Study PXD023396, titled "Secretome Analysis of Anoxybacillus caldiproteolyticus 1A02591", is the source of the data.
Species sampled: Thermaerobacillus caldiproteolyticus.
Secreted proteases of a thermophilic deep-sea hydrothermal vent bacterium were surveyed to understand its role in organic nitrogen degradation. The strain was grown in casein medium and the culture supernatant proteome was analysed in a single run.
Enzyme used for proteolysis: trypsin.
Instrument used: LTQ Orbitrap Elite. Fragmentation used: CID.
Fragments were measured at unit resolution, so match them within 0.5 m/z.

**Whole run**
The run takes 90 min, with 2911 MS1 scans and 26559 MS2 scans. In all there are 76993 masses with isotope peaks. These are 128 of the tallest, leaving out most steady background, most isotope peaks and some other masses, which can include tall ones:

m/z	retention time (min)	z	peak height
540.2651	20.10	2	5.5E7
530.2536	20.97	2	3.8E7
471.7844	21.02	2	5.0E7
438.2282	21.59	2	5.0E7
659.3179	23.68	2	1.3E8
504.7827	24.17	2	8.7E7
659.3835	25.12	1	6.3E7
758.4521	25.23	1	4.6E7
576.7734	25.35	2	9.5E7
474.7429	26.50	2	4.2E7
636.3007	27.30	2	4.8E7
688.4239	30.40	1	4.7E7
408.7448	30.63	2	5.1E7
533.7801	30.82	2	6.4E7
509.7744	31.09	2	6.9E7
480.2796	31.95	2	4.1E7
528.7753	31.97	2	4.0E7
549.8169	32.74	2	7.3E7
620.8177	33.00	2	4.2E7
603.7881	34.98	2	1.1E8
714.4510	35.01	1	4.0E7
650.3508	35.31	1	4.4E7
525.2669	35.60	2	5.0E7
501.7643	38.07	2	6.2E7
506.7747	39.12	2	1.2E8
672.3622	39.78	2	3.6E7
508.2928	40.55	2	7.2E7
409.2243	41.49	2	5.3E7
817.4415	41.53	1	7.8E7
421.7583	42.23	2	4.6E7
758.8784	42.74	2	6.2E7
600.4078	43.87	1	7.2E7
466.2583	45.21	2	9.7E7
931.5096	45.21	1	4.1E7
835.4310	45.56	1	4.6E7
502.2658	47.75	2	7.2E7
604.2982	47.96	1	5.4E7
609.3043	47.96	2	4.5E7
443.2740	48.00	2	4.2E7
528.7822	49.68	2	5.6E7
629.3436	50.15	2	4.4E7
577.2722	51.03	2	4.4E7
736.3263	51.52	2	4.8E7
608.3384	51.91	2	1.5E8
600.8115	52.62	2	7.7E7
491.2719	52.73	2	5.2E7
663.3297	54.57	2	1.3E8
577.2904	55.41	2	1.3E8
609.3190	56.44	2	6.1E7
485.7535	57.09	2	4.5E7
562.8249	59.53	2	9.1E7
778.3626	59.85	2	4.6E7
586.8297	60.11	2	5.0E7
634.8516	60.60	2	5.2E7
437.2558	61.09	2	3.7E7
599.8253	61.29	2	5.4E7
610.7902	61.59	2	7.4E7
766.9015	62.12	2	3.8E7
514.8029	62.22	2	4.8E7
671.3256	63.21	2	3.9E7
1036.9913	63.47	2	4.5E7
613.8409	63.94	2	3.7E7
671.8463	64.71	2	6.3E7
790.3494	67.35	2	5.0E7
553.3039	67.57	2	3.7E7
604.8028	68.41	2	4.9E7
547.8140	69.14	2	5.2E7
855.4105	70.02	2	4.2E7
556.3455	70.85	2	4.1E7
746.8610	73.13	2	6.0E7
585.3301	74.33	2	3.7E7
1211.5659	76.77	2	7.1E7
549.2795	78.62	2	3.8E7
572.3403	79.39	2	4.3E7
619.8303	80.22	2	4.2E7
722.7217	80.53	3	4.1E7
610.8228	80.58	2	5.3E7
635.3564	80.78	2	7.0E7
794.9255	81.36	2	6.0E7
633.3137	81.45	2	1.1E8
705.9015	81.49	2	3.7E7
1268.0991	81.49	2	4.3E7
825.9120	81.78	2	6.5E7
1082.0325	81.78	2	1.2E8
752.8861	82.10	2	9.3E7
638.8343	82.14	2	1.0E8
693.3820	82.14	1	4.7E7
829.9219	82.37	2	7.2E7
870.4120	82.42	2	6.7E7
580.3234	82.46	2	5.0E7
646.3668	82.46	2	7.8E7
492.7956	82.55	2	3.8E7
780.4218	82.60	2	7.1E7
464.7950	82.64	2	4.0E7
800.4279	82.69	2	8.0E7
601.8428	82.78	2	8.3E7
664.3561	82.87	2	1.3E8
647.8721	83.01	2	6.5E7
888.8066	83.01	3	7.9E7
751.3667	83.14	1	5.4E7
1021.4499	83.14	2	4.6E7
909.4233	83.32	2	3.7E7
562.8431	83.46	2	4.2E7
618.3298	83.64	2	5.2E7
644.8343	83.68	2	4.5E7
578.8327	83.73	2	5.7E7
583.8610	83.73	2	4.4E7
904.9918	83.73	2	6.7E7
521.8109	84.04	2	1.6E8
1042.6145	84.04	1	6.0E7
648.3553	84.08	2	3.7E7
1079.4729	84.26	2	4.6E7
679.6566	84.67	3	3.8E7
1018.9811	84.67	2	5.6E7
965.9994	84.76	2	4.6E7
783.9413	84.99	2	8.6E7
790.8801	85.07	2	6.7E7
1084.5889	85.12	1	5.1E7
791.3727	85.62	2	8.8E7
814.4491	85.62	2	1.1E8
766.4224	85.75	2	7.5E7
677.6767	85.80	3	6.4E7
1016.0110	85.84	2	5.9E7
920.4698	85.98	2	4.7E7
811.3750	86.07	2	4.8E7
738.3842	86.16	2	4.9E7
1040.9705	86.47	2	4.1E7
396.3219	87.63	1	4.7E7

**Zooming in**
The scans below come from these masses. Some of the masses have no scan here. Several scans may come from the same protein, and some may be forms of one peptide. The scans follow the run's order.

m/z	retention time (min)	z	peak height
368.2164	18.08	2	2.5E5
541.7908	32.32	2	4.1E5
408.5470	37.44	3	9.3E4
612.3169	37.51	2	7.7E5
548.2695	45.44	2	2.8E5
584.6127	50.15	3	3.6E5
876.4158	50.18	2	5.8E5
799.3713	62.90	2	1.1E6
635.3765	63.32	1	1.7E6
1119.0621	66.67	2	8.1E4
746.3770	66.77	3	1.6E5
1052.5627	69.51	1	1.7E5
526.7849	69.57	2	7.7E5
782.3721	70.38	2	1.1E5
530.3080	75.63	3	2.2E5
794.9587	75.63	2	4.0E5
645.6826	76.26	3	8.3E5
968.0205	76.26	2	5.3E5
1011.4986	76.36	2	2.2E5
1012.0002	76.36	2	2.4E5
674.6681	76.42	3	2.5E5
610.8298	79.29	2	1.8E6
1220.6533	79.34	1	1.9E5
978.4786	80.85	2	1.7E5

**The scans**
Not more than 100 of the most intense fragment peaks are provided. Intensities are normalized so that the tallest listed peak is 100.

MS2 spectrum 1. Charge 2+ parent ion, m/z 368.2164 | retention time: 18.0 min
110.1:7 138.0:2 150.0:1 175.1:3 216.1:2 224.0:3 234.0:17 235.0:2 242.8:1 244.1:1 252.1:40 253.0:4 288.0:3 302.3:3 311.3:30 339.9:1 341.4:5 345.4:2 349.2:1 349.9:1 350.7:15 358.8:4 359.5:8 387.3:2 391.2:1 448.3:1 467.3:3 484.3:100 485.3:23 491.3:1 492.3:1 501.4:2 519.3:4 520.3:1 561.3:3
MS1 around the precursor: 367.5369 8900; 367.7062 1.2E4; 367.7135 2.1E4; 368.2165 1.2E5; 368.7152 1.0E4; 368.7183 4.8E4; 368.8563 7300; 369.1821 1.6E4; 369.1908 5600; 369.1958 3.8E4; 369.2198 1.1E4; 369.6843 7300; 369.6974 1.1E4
Putative IDs:
#1 GGHPVIR | 99%
Fragment assignments:
y1 +R 175.1
y3 +VI 387.3
y4 +P 484.3
y5^2 +H 311.3
b3 +GGH 252.1
b4 +P 349.2
b5 +V 448.3
b6 +I 561.3
y4-NH3 467.3
b3-H2O 234.0
a3 224.0
Imm-H 110.1
y4+i 485.3

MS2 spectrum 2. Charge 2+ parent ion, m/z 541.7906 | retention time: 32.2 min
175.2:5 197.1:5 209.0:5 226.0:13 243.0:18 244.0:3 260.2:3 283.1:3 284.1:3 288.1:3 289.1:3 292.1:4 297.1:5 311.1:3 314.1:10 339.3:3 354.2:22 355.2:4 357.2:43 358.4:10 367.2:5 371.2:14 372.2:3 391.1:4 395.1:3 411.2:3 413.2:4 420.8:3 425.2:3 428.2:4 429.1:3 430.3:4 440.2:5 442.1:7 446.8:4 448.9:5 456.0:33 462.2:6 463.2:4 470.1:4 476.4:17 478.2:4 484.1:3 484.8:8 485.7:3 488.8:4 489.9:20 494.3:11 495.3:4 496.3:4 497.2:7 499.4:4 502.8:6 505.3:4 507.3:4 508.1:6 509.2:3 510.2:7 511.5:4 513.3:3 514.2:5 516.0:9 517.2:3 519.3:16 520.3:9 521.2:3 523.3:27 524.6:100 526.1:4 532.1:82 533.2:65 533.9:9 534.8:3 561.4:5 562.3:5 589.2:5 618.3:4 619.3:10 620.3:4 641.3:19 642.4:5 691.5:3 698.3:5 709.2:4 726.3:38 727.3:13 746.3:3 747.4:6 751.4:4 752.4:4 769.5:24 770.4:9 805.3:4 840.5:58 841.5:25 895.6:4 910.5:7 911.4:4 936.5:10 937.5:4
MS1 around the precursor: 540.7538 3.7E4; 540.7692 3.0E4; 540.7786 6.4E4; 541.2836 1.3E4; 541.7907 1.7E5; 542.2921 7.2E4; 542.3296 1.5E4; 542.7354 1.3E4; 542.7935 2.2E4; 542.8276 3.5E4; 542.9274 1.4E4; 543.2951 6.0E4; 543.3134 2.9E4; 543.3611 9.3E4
Putative IDs:
#1 NQAQFHPLK | 99%
Fragment assignments:
y2 +LK 260.2
y3 +P 357.2
y4 +H 494.3
y5 +F 641.3
y6 +Q 769.5
y7 +A 840.5
y8^2 +Q 484.8
b2 +NQ 243.0
b3 +A 314.1
b4 +Q 442.1
b5 +F 589.2
b6 +H 726.3
b8 +PL 936.5
y3-H2O 339.3
y6-NH3 752.4
b2-NH3 226.0
b3-NH3 297.1
b4-NH3 425.2
y3+i 358.4
y4+i 495.3
y5+i 642.4
b6+i 727.3
y6+i 770.4
y7+i 841.5
b8+i 937.5

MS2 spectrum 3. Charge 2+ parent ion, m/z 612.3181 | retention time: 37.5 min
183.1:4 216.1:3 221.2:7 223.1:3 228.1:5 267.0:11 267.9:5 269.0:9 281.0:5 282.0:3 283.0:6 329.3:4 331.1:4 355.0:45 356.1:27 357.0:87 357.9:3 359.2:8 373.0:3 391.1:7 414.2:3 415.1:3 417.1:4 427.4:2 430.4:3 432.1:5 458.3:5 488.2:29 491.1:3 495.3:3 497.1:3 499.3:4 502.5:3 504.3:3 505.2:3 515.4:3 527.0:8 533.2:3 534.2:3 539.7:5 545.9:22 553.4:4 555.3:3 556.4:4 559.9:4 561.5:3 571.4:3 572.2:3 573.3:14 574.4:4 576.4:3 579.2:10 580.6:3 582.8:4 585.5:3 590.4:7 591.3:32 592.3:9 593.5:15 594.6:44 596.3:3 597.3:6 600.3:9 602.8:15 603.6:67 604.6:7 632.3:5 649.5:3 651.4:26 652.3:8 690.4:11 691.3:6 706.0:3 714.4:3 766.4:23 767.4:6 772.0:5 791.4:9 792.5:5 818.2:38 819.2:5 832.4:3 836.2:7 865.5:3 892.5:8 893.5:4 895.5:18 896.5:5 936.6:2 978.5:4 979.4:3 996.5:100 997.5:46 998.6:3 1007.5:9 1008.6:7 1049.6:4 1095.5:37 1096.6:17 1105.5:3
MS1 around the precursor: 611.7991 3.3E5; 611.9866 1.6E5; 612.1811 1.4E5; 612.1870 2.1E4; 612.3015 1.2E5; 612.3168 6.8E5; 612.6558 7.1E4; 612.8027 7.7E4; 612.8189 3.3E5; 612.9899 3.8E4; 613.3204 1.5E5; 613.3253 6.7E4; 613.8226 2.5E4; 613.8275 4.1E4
Putative IDs:
#1 KVTEDYEALR | 99%
Fragment assignments:
y3 +ALR 359.2
y4 +E 488.2
y5 +Y 651.4
y6 +D 766.4
y7 +E 895.5
y8 +T 996.5
y9 +V 1095.5
b3 +KVT 329.3
b4 +E 458.3
b5 +D 573.3
b7 +YE 865.5
b9 +AL 1049.6
y8-H2O 978.5
b5-H2O 555.3
a4 430.4
p-H2O^2 603.6
b5+i 574.4
y5+i 652.3
y6+i 767.4
y7+i 896.5
y8+i 997.5
y9+i 1096.6

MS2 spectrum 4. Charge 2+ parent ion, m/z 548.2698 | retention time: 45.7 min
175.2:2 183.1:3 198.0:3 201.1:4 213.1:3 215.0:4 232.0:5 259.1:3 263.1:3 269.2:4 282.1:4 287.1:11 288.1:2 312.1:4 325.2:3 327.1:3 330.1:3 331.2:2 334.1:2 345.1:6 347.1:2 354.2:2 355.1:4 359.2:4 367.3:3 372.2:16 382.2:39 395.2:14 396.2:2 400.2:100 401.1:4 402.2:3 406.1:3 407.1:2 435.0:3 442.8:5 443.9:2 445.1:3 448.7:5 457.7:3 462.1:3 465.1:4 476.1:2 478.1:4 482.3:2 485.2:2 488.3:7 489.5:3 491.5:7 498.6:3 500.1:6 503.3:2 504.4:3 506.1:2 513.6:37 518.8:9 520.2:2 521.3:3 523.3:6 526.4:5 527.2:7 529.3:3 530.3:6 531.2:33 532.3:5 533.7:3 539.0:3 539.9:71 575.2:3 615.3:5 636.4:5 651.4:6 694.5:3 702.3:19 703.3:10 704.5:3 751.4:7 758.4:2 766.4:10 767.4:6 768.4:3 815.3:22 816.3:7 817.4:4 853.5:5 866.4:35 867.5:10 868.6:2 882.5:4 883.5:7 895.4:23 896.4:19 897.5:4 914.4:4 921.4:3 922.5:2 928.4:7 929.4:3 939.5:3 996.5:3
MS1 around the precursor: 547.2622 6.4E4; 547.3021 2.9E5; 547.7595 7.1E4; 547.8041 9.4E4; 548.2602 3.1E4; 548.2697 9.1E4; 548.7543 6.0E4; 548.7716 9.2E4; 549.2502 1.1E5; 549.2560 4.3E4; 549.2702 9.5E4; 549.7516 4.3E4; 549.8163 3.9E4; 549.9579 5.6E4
Against scan 3, the neutral mass is about 128.10 Da lighter. Recurring here: that scan's y3, y4, y5, y6, y7 and y8. Moved by the same mass: that scan's b3 to 201.1 (b2 here), b5 to 445.1 (b4 here), b9 to 921.4 (b8 here).
Putative IDs:
#1 VTEDYEALR | 99%
Fragment assignments:
y1 +R 175.2
y3 +AL 359.2
y4 +E 488.3
y5 +Y 651.4
y6 +D 766.4
y7 +E 895.4
y8 +T 996.5
b2 +VT 201.1
b4 +ED 445.1
b8 921.4
b2-H2O 183.1
b3-H2O 312.1
y6+i 767.4
b8+i 922.5

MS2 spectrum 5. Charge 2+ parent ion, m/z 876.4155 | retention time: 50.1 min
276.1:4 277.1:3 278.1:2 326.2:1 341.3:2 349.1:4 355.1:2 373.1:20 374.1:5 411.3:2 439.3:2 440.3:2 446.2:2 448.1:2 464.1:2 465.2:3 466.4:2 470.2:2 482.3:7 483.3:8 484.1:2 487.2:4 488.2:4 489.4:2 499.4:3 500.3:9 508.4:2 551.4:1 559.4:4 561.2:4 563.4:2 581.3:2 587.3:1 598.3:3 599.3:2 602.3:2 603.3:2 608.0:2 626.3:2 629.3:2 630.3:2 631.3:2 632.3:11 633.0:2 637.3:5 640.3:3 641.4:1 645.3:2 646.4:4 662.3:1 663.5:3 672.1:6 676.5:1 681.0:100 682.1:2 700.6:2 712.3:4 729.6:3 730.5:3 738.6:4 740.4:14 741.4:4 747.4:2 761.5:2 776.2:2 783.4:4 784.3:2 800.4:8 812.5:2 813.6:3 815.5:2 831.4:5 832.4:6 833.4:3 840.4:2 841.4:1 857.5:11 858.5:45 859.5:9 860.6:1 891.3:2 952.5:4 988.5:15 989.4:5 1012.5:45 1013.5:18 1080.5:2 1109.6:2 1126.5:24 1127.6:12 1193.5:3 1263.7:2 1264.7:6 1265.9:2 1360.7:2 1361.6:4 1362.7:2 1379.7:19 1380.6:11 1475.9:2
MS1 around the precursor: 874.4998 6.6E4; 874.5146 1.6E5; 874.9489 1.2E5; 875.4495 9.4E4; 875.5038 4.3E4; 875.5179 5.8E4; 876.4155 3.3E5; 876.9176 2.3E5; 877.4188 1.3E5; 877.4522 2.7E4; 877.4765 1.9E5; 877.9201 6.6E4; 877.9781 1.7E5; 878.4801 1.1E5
Putative IDs:
#1 YIDPHNPDQLADPEK | 99%
Fragment assignments:
y2 +EK 276.1
y3 +P 373.1
y5 +AD 559.4
y7 +QL 800.4
y9 +PD 1012.5
y10 +N 1126.5
y11^2 +H 632.3
y12 +P 1360.7
y12^2 681.0
b5 626.3
b6 +N 740.4
b8 +PD 952.5
b9 +Q 1080.5
b10 +L 1193.5
b11 +A 1264.7
b12 +D 1379.7
y4-H2O 470.2
y7-NH3 783.4
b12-H2O 1361.6
a5 598.3
a6 712.3
b6+i 741.4
y7-NH3+i 784.3
y9+i 1013.5
y10+i 1127.6
b12+i 1380.6

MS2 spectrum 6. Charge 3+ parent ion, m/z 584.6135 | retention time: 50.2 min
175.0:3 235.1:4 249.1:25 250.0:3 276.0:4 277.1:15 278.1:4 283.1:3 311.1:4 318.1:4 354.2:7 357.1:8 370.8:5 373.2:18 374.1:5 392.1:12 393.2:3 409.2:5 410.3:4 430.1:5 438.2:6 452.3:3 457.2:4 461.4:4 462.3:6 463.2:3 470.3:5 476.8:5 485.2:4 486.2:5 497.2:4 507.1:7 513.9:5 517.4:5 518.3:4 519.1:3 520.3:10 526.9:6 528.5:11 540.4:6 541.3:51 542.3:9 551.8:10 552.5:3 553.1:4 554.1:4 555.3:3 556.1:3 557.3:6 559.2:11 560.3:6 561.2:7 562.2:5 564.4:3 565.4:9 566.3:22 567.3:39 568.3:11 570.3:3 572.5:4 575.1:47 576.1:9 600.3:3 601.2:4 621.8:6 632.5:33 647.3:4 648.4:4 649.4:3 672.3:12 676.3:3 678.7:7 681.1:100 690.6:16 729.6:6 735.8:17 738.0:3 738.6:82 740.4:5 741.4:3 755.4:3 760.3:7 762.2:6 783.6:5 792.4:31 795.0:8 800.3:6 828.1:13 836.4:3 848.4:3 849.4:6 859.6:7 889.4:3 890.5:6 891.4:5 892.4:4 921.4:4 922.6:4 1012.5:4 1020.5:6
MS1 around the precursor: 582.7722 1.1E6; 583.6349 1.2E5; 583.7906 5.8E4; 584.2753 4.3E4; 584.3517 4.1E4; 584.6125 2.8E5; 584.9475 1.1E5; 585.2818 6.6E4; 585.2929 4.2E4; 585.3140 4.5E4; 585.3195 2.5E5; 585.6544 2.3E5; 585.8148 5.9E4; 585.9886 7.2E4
Same neutral mass as scan 5, at another charge and at about the same time. The peaks in common include scan 5's b6, y2, y3, y5, y7, y9, y11^2 and y12^2.
Putative IDs:
#1 YIDPHNPDQLADPEK | 99%
Fragment assignments:
y2 +EK 276.0
y3 +P 373.2
y5 +AD 559.2
y6 +L 672.3
y7 +Q 800.3
y9 +PD 1012.5
y11^2 +HN 632.5
y12^2 +P 681.1
b2 +YI 277.1
b3 +D 392.1
b6 +PHN 740.4
b12^2 690.6
a2 249.1
y13^2 or b13^2 738.6
b3+i 393.2
b6+i 741.4

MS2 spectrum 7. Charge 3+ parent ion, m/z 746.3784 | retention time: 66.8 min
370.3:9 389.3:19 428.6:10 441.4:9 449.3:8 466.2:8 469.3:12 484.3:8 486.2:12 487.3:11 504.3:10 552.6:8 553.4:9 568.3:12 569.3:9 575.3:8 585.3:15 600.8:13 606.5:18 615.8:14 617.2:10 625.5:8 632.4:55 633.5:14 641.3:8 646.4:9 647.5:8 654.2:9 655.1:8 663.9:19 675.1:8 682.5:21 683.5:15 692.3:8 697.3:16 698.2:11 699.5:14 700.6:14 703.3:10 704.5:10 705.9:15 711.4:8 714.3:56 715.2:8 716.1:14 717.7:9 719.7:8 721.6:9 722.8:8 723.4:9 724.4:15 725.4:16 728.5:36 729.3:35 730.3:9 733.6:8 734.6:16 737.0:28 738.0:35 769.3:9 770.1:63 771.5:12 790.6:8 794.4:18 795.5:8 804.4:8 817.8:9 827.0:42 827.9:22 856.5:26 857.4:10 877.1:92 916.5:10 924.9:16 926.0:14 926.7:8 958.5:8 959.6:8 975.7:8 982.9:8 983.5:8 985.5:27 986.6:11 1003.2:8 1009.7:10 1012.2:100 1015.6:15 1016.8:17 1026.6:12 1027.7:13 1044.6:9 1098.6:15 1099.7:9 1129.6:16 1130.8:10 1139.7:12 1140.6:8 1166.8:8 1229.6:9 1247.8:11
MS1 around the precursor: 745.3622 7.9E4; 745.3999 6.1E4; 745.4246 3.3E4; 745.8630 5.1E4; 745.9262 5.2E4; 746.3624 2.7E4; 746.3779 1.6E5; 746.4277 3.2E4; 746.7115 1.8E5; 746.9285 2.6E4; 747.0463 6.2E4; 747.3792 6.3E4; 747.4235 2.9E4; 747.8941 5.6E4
Putative IDs:
#1 SKGNVVNPDDIIESHGADTLR | 99%
Fragment assignments:
y3 +TLR 389.3
y4 +D 504.3
y5 +A 575.3
y6 +G 632.4
y7 +H 769.3
y8 +S 856.5
y9 +E 985.5
y10 +I 1098.6
y11^2 +I 606.5
y12^2 +D 663.9
y13^2 +D 721.6
y14^2 +P 770.1
y15^2 +N 827.0
b6 585.3
b7 +N 699.5
b10 +PDD 1026.6
b11 +I 1139.7
b19^2 975.7
b5-NH3 469.3
y6+i 633.5
y8+i 857.4
y9+i 986.6
y10+i 1099.7
b11+i 1140.6

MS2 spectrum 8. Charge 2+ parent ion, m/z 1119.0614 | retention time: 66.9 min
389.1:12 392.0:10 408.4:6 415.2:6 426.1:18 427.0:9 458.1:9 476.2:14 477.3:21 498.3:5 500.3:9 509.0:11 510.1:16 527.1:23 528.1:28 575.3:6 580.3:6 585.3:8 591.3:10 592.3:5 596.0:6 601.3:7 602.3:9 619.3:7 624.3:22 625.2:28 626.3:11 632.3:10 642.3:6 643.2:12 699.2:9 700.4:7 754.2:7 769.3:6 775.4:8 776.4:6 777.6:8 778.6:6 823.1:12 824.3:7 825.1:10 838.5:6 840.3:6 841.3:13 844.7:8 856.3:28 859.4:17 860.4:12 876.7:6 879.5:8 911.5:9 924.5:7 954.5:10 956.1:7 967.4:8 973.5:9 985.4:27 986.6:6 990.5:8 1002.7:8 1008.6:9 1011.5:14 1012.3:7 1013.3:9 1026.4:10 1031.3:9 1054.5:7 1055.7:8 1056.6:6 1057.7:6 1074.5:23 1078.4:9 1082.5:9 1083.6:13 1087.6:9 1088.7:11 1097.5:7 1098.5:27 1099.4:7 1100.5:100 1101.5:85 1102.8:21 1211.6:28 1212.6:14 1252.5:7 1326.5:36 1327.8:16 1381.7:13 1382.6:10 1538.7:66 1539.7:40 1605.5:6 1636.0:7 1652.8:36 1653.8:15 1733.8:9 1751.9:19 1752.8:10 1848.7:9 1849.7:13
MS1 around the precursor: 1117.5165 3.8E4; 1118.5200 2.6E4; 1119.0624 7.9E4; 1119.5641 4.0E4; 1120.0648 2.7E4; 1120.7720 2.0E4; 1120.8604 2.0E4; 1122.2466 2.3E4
The same neutral mass as scan 7, in a different charge state and at about the same time. Shared peaks include that scan's b10, y3, y5, y6, y7, y8, y9 and y10.
Putative IDs:
#1 SKGNVVNPDDIIESHGADTLR | 99%
Fragment assignments:
y3 +TLR 389.1
y5 +AD 575.3
y6 +G 632.3
y7 +H 769.3
y8 +S 856.3
y9 +E 985.4
y10 +I 1098.5
y11 +I 1211.6
y12 +D 1326.5
y14 +PD 1538.7
y15 +N 1652.8
y16 +V 1751.9
y16^2 876.7
y19^2 +GNV 1011.5
b6 585.3
b7 +N 699.2
b9 +PD 911.5
b10 +D 1026.4
b12 +II 1252.5
b13 +E 1381.7
b17 1733.8
b18 +D 1848.7
y8-H2O 838.5
y9-H2O 967.4
a5 458.1
y9+i 986.6
y10+i 1099.4
y11+i 1212.6
b13+i 1382.6
y14+i 1539.7
y15+i 1653.8
y16+i 1752.8
b18+i 1849.7

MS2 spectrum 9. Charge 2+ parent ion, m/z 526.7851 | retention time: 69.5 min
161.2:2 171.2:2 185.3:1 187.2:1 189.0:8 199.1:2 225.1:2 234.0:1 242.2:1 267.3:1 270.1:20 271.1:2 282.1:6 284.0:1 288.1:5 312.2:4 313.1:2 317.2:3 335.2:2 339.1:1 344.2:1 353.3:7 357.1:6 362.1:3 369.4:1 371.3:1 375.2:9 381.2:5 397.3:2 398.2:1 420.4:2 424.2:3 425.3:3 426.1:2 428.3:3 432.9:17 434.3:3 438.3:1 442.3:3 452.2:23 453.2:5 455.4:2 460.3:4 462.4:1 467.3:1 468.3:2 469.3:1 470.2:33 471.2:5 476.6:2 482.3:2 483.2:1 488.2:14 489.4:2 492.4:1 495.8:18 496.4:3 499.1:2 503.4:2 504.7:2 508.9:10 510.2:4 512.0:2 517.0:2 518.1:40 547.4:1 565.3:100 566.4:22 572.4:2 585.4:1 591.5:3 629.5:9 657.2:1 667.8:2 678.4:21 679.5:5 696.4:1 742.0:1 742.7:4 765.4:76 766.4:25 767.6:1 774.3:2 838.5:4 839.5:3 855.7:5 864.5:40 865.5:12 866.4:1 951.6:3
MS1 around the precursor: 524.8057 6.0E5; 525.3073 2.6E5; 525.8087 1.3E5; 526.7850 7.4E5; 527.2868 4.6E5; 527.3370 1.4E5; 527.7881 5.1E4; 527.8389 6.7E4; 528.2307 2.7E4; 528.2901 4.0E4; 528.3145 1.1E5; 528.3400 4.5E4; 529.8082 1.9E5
Putative IDs:
#1 TSVSIPSFSK | 99%
Fragment assignments:
y3 +FSK 381.2
y5 +PS 565.3
y6 +I 678.4
y7 +S 765.4
y8 +V 864.5
y8^2 432.9
y9 +S 951.6
b2 +TS 189.0
b3 +V 288.1
b4 +S 375.2
b5 +I 488.2
b2-H2O 171.2
b3-H2O 270.1
b4-H2O 357.1
b5-H2O 470.2
a5 460.3
p-H2O^2 518.1
b5-H2O+i 471.2
b5+i 489.4
y5+i 566.4
y6+i 679.5
y7+i 766.4
y8+i 865.5

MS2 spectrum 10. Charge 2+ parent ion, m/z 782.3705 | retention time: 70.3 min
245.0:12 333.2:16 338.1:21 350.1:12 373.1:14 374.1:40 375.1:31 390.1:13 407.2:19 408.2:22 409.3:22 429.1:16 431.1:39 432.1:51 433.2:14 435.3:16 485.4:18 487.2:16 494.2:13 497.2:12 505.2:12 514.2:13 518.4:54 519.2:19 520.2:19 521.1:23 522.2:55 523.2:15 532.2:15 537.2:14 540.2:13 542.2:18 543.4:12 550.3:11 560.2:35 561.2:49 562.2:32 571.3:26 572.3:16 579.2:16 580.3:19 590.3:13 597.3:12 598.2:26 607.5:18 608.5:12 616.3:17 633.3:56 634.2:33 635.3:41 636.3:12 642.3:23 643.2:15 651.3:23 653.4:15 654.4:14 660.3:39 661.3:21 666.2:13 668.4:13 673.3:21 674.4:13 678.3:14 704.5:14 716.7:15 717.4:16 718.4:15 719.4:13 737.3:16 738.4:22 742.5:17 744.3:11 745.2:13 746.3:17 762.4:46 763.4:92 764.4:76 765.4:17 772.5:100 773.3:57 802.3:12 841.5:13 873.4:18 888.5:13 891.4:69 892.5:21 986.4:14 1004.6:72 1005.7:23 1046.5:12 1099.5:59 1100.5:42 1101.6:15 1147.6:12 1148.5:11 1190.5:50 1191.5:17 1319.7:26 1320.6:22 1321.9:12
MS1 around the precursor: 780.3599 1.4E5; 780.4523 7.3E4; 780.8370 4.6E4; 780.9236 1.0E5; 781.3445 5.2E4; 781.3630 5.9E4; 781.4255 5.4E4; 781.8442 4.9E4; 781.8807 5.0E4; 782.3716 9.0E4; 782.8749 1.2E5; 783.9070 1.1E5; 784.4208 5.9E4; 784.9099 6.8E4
Putative IDs:
#1 MIEWLEEN[Deamidated]GKGEK | 98%
Fragment assignments:
y3 +GEK 333.2
y5 +GK 518.4
y6 +N[Deamidated] 633.3
y7 +E 762.4
y8 +E 891.4
y9 +L 1004.6
y10 +W 1190.5
y11 +E 1319.7
y11^2 660.3
b2 +MI 245.0
b3 +E 374.1
b4 +W 560.2
b5 +L 673.3
b6 +E 802.3
b8 +EN[Deamidated] 1046.5
y7-H2O 744.3
b4-H2O 542.2
a4 532.2
y6-NH3 or b10^2 616.3
y5+i 519.2
y8+i 892.5
y9+i 1005.7
y10+i 1191.5
y11+i 1320.6

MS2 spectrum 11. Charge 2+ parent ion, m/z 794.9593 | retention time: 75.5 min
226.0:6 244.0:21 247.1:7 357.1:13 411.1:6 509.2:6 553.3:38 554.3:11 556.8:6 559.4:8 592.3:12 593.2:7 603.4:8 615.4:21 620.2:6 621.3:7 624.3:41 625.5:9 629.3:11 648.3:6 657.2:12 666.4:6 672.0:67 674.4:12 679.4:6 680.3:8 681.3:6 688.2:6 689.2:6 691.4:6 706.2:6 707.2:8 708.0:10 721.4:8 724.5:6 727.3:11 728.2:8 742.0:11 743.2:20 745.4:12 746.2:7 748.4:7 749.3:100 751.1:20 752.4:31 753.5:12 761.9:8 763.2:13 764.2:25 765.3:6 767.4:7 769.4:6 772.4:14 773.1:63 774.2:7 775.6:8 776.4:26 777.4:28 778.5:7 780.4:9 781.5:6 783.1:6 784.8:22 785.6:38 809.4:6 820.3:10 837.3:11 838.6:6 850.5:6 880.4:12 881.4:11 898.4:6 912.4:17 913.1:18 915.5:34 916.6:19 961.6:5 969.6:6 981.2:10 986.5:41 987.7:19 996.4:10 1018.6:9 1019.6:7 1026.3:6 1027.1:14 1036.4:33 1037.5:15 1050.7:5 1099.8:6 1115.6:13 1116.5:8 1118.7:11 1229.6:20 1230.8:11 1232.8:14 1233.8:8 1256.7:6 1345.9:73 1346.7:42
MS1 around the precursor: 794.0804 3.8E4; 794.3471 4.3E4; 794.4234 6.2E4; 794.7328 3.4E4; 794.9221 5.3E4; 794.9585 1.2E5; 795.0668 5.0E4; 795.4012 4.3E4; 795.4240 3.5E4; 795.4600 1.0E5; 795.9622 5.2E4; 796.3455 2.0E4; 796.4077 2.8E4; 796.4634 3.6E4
Putative IDs:
#1 VFINEAYKAPVLPK | 99%
Fragment assignments:
y2 +PK 244.0
y3 +L 357.1
y5 +PV 553.3
y6 +A 624.3
y7 +K 752.4
y8 +Y 915.5
y9 +A 986.5
y10 +E 1115.6
y11 +N 1229.6
y11^2 615.4
y12^2 +I 672.0
y13^2 +F 745.4
b2 +VF 247.1
b5 +INE 603.4
b6 +A 674.4
b7 +Y 837.3
b9 +KA 1036.4
b12 +PVL 1345.9
y2-H2O 226.0
y8-NH3 898.4
b6-NH3 657.2
b7-NH3 820.3
a7 809.4
p-H2O^2 785.6
y5+i 554.3
y6+i 625.5
y7+i 753.5
y8+i 916.6
y9+i 987.7
b9+i 1037.5
y10+i 1116.5
b12+i 1346.7

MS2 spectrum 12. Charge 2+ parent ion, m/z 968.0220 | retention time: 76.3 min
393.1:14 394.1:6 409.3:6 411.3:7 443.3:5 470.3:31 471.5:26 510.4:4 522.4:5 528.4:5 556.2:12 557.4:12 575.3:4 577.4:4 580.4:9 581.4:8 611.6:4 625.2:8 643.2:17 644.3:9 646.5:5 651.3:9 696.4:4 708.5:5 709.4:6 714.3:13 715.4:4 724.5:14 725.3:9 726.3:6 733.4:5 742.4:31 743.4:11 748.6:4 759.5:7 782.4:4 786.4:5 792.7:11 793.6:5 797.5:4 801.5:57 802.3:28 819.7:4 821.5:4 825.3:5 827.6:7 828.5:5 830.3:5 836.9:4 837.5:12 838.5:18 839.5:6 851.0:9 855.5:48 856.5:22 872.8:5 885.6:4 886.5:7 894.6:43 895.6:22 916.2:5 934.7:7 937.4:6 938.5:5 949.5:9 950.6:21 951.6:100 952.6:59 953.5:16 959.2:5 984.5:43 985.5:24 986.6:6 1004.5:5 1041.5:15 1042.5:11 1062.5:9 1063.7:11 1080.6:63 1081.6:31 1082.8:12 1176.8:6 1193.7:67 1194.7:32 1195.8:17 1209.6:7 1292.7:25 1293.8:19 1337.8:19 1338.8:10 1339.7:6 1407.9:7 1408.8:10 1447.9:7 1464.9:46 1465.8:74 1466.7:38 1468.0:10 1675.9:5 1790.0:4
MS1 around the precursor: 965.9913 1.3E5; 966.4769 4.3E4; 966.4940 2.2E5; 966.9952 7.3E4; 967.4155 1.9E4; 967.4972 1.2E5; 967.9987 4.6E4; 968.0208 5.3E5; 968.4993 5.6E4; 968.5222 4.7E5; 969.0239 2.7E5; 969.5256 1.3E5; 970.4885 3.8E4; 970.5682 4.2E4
Putative IDs:
#1 FSVHGDVIEGPAQQPLIK | 99%
Fragment assignments:
y4 470.3
y7 +AQQ 797.5
y9 +GP 951.6
y10 +E 1080.6
y11 +I 1193.7
y12 +V 1292.7
y13 +D 1407.9
y14 +G 1464.9
y15^2 +H 801.5
y16^2 +V 851.0
b5 528.4
b6 +D 643.2
b7 +V 742.4
b8 +I 855.5
b9 +E 984.5
b10 +G 1041.5
b12 +PA 1209.6
b13 +Q 1337.8
b14 +Q 1465.8
b16 +PL 1675.9
y5-H2O 580.4
y6-H2O 708.5
y6-NH3 709.4
y9-NH3 934.7
b6-H2O 625.2
b8-H2O 837.5
a4 443.3
a8 827.6
b16^2 or b8-NH3 838.5
y8 or y17^2 894.6
p-H2O^2 959.2
b6+i 644.3
b7+i 743.4
b8+i 856.5
y9+i 952.6
b9+i 985.5
b10+i 1042.5
y10+i 1081.6
y11+i 1194.7
y12+i 1293.8
b13+i 1338.8
b14+i 1466.7

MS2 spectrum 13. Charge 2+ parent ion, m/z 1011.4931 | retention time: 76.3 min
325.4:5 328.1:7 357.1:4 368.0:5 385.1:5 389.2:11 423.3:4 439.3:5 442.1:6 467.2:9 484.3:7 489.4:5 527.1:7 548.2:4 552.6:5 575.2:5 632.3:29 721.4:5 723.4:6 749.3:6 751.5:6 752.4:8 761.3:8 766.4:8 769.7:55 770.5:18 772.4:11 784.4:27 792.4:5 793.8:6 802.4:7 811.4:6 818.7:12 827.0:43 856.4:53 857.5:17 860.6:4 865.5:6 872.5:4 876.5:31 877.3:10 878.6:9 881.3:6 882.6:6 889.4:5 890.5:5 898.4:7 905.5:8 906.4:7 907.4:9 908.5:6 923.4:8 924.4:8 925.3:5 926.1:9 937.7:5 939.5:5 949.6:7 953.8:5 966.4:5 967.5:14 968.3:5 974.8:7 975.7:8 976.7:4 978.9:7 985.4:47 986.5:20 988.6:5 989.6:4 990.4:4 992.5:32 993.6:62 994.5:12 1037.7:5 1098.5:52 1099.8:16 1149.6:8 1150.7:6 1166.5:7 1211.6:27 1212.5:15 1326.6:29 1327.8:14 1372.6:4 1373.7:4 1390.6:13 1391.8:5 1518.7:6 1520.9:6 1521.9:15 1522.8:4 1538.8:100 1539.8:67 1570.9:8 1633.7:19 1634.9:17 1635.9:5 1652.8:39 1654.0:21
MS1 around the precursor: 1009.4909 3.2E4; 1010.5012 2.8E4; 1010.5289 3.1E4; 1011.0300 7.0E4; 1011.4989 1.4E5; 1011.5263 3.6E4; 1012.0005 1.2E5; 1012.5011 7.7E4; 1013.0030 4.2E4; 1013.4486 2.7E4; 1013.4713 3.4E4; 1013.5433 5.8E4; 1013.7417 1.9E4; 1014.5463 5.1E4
Relative to scan 8, this peptide measures about 215.14 Da lighter. The peaks in common include that scan's y8, y9, y10, y11, y12, y14, y15 and y16^2. Shifted by that mass: that scan's b7 to 484.3 (b5 here), b10 to 811.4 (b8 here), b13 to 1166.5 (b11 here), b17 to 1518.7 (b15 here), b18 to 1633.7 (b16 here).
Putative IDs:
#1 GNVVNPDDIIESHGADTLR | 90%
Fragment assignments:
y3 +TLR 389.2
y5 +AD 575.2
y6 +G 632.3
y8 +SH 856.4
y9 +E 985.4
y10 +I 1098.5
y11 +I 1211.6
y12 +D 1326.6
y13^2 +D 721.4
y14 +P 1538.8
y14^2 769.7
y15 +N 1652.8
y15^2 827.0
y16^2 +V 876.5
y17^2 +V 926.1
b5 484.3
b8 +PDD 811.4
b9 +I 924.4
b11 +IE 1166.5
b13 +SH 1390.6
b15 +GA 1518.7
b16 +D 1633.7
y9-H2O 967.5
b5-NH3 467.2
b9-NH3 907.4
b13-H2O 1372.6
y8+i 857.5
b9-NH3+i 908.5
b9+i 925.3
y9+i 986.5
y11+i 1212.5
b13+i 1391.8
y14+i 1539.8

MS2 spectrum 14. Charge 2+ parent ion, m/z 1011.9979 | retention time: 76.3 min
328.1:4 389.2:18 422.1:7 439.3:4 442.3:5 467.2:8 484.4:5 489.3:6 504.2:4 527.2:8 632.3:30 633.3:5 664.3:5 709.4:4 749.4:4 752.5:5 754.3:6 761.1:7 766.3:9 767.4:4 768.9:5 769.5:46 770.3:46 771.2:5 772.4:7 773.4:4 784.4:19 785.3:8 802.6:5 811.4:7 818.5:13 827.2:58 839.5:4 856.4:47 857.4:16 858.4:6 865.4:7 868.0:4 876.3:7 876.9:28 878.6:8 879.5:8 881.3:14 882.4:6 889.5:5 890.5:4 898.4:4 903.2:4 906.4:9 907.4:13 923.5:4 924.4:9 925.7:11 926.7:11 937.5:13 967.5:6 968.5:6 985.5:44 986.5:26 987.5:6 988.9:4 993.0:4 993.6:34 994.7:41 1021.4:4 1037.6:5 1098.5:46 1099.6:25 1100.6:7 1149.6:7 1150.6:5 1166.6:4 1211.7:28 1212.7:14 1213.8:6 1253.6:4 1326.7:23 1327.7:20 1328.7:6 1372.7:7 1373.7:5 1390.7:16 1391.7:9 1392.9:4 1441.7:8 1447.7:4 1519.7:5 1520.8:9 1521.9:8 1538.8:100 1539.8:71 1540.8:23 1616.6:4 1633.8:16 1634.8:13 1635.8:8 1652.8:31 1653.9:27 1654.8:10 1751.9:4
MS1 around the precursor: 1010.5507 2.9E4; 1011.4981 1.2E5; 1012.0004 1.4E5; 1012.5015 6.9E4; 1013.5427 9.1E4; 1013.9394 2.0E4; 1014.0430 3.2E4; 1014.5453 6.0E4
Putative IDs:
#1 GNVVNPDDIIESHGADTLR selected as M+1 | 99%
Fragment assignments:
y3 +TLR 389.2
y4 +D 504.2
y6 +GA 632.3
y7 +H 769.5
y8 +S 856.4
y9 +E 985.5
y10 +I 1098.5
y11 +I 1211.7
y12 +D 1326.7
y13 +D 1441.7
y14 +P 1538.8
y15 +N 1652.8
y15^2 827.2
y16 +V 1751.9
y16^2 876.9
b8 811.4
b9 +I 924.4
b10 +I 1037.6
b11 +E 1166.6
b12 +S 1253.6
b13 +H 1390.7
b14 +G 1447.7
b16 +AD 1633.8
y9-H2O 967.5
y14-H2O 1520.8
b5-NH3 467.2
b9-H2O 906.4
b9-NH3 907.4
b11-NH3 1149.6
b13-H2O 1372.7
b16-NH3 1616.6
y6+i 633.3
y8+i 857.4
y9+i 986.5
y10+i 1099.6
b11-NH3+i 1150.6
y11+i 1212.7
y12+i 1327.7
b13+i 1391.7
y14-H2O+i 1521.9
y14+i 1539.8
y15+i 1653.9

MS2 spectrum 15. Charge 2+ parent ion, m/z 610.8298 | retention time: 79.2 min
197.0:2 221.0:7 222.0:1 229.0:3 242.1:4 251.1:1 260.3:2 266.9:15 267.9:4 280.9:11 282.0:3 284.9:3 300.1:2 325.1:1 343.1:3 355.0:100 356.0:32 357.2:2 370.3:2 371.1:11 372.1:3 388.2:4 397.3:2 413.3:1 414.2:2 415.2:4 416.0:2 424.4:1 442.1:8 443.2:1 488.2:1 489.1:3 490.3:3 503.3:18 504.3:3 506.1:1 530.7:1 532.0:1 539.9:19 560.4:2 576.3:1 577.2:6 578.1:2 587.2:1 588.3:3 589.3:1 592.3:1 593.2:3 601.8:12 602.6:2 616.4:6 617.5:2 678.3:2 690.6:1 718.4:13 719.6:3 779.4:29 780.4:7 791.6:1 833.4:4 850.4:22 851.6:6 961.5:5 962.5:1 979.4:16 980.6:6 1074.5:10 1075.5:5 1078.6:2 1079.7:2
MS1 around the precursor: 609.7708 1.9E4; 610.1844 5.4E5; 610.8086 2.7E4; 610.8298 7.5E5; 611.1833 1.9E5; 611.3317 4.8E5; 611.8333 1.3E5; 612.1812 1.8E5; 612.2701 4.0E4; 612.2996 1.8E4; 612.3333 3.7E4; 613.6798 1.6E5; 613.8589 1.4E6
Putative IDs:
#1 AAVEAYLDQIK | 99%
Fragment assignments:
y2 +IK 260.3
y3 +Q 388.2
y4 +D 503.3
y5 +L 616.4
y6 +Y 779.4
y7 +A 850.4
y8 +E 979.4
y8^2 490.3
y9 +V 1078.6
y9^2 539.9
b3 +AAV 242.1
b4 +E 371.1
b5 +A 442.1
b7 +YL 718.4
b10 +DQI 1074.5
a4 343.1
p-H2O^2 601.8
b4+i 372.1
b5+i 443.2
y4+i 504.3
y5+i 617.5
y6+i 780.4
y7+i 851.6
y8+i 980.6
b10+i 1075.5
y9+i 1079.7

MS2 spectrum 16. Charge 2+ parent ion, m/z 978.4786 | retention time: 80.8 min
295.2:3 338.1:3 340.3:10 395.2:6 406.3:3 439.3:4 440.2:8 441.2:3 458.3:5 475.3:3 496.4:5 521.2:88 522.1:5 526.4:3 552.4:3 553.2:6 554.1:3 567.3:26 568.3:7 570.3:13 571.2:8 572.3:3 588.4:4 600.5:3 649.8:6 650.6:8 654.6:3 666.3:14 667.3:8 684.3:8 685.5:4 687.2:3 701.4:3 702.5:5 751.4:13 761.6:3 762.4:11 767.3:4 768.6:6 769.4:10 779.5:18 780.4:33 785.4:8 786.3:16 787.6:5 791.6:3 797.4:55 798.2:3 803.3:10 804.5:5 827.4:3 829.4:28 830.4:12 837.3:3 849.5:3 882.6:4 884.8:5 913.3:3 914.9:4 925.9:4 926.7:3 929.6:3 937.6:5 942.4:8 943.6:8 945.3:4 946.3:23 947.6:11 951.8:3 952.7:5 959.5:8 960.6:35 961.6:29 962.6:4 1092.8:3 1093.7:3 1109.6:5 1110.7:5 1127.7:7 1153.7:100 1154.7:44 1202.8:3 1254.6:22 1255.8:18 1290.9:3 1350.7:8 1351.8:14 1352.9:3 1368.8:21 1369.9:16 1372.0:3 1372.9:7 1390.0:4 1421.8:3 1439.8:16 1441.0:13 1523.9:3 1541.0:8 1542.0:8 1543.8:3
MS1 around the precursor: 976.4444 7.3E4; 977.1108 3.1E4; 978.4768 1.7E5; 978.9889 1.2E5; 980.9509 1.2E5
Putative IDs:
#1 IGNMTANTPNIYVATGYR | 90%
Fragment assignments:
y2 +YR 338.1
y3 +G 395.2
y4 +T 496.4
y5 +A 567.3
y6 +V 666.3
y7 +Y 829.4
y8 +I 942.4
y10 +PN 1153.7
y11 +T 1254.6
y12 +N 1368.8
y13 +A 1439.8
b6 588.4
b7 +N 702.5
b8 +T 803.3
b11 +PNI 1127.7
y12-H2O 1350.7
y12-NH3 1351.8
y13-H2O 1421.8
b6-H2O 570.3
b7-H2O 684.3
b8-H2O 785.4
b8-NH3 786.3
b11-H2O 1109.6
b11-NH3 1110.7
b15-H2O 1543.8
y5+i 568.3
y6+i 667.3
b8+i 804.5
y7+i 830.4
y10+i 1154.7
y11+i 1255.8
y12-NH3+i 1352.9
y12+i 1369.9
y13+i 1441.0

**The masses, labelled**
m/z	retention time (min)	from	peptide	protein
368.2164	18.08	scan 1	GGHPVIR	leuS
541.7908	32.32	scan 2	NQAQFHPLK	Glycine/D-amino acid oxidase-like deaminating enzyme/nitrite reductase/ring-hydroxylating ferredoxin subunit (A0A7V9Z5E8)
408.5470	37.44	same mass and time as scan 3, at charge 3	KVTEDYEALR	leuS
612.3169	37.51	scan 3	KVTEDYEALR	leuS
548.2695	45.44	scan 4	VTEDYEALR	leuS
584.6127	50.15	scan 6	YIDPHNPDQLADPEK	leuS
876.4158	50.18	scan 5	YIDPHNPDQLADPEK	leuS
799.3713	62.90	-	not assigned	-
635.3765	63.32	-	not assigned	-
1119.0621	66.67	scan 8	SKGNVVNPDDIIESHGADTLR	leuS
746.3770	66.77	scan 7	SKGNVVNPDDIIESHGADTLR	leuS
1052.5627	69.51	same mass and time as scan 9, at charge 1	TSVSIPSFSK	Glycine/D-amino acid oxidase-like deaminating enzyme/nitrite reductase/ring-hydroxylating ferredoxin subunit (A0A7V9Z5E8)
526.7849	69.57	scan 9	TSVSIPSFSK	Glycine/D-amino acid oxidase-like deaminating enzyme/nitrite reductase/ring-hydroxylating ferredoxin subunit (A0A7V9Z5E8)
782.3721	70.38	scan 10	MIEWLEEN[Deamidated]GKGEK	leuS
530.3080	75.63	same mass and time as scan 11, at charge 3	VFINEAYKAPVLPK	leuS
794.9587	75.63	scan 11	VFINEAYKAPVLPK	leuS
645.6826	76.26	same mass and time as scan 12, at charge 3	FSVHGDVIEGPAQQPLIK	Glycine/D-amino acid oxidase-like deaminating enzyme/nitrite reductase/ring-hydroxylating ferredoxin subunit (A0A7V9Z5E8)
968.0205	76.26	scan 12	FSVHGDVIEGPAQQPLIK	Glycine/D-amino acid oxidase-like deaminating enzyme/nitrite reductase/ring-hydroxylating ferredoxin subunit (A0A7V9Z5E8)
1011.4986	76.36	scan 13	GNVVNPDDIIESHGADTLR	leuS
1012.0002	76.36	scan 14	GNVVNPDDIIESHGADTLR selected as M+1	leuS
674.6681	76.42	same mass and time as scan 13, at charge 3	GNVVNPDDIIESHGADTLR	leuS
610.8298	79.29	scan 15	AAVEAYLDQIK	leuS
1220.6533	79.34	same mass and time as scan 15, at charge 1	AAVEAYLDQIK	leuS
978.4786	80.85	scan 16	IGNMTANTPNIYVATGYR	Glycine/D-amino acid oxidase-like deaminating enzyme/nitrite reductase/ring-hydroxylating ferredoxin subunit (A0A7V9Z5E8)

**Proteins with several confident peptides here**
- Scans 1, 3, 4, 5, 6, 7, 8, 10, 11, 13, 14 and 15: 9 peptides of Leucine--tRNA ligase (leuS, A0A7W0BWU9, Thermaerobacillus caldiproteolyticus). These scans cover residues 178-184, 276-286, 394-406, 503-517, 580-600, 664-673 and 683-696 of its 805 residues.
- Scans 2, 9, 12 and 16: 4 peptides of Glycine/D-amino acid oxidase-like deaminating enzyme/nitrite reductase/ring-hydroxylating ferredoxin subunit (HNR31_001152, A0A7V9Z5E8, Thermaerobacillus caldiproteolyticus). These scans cover residues 14-23, 174-182, 341-358 and 484-501 of its 507 residues.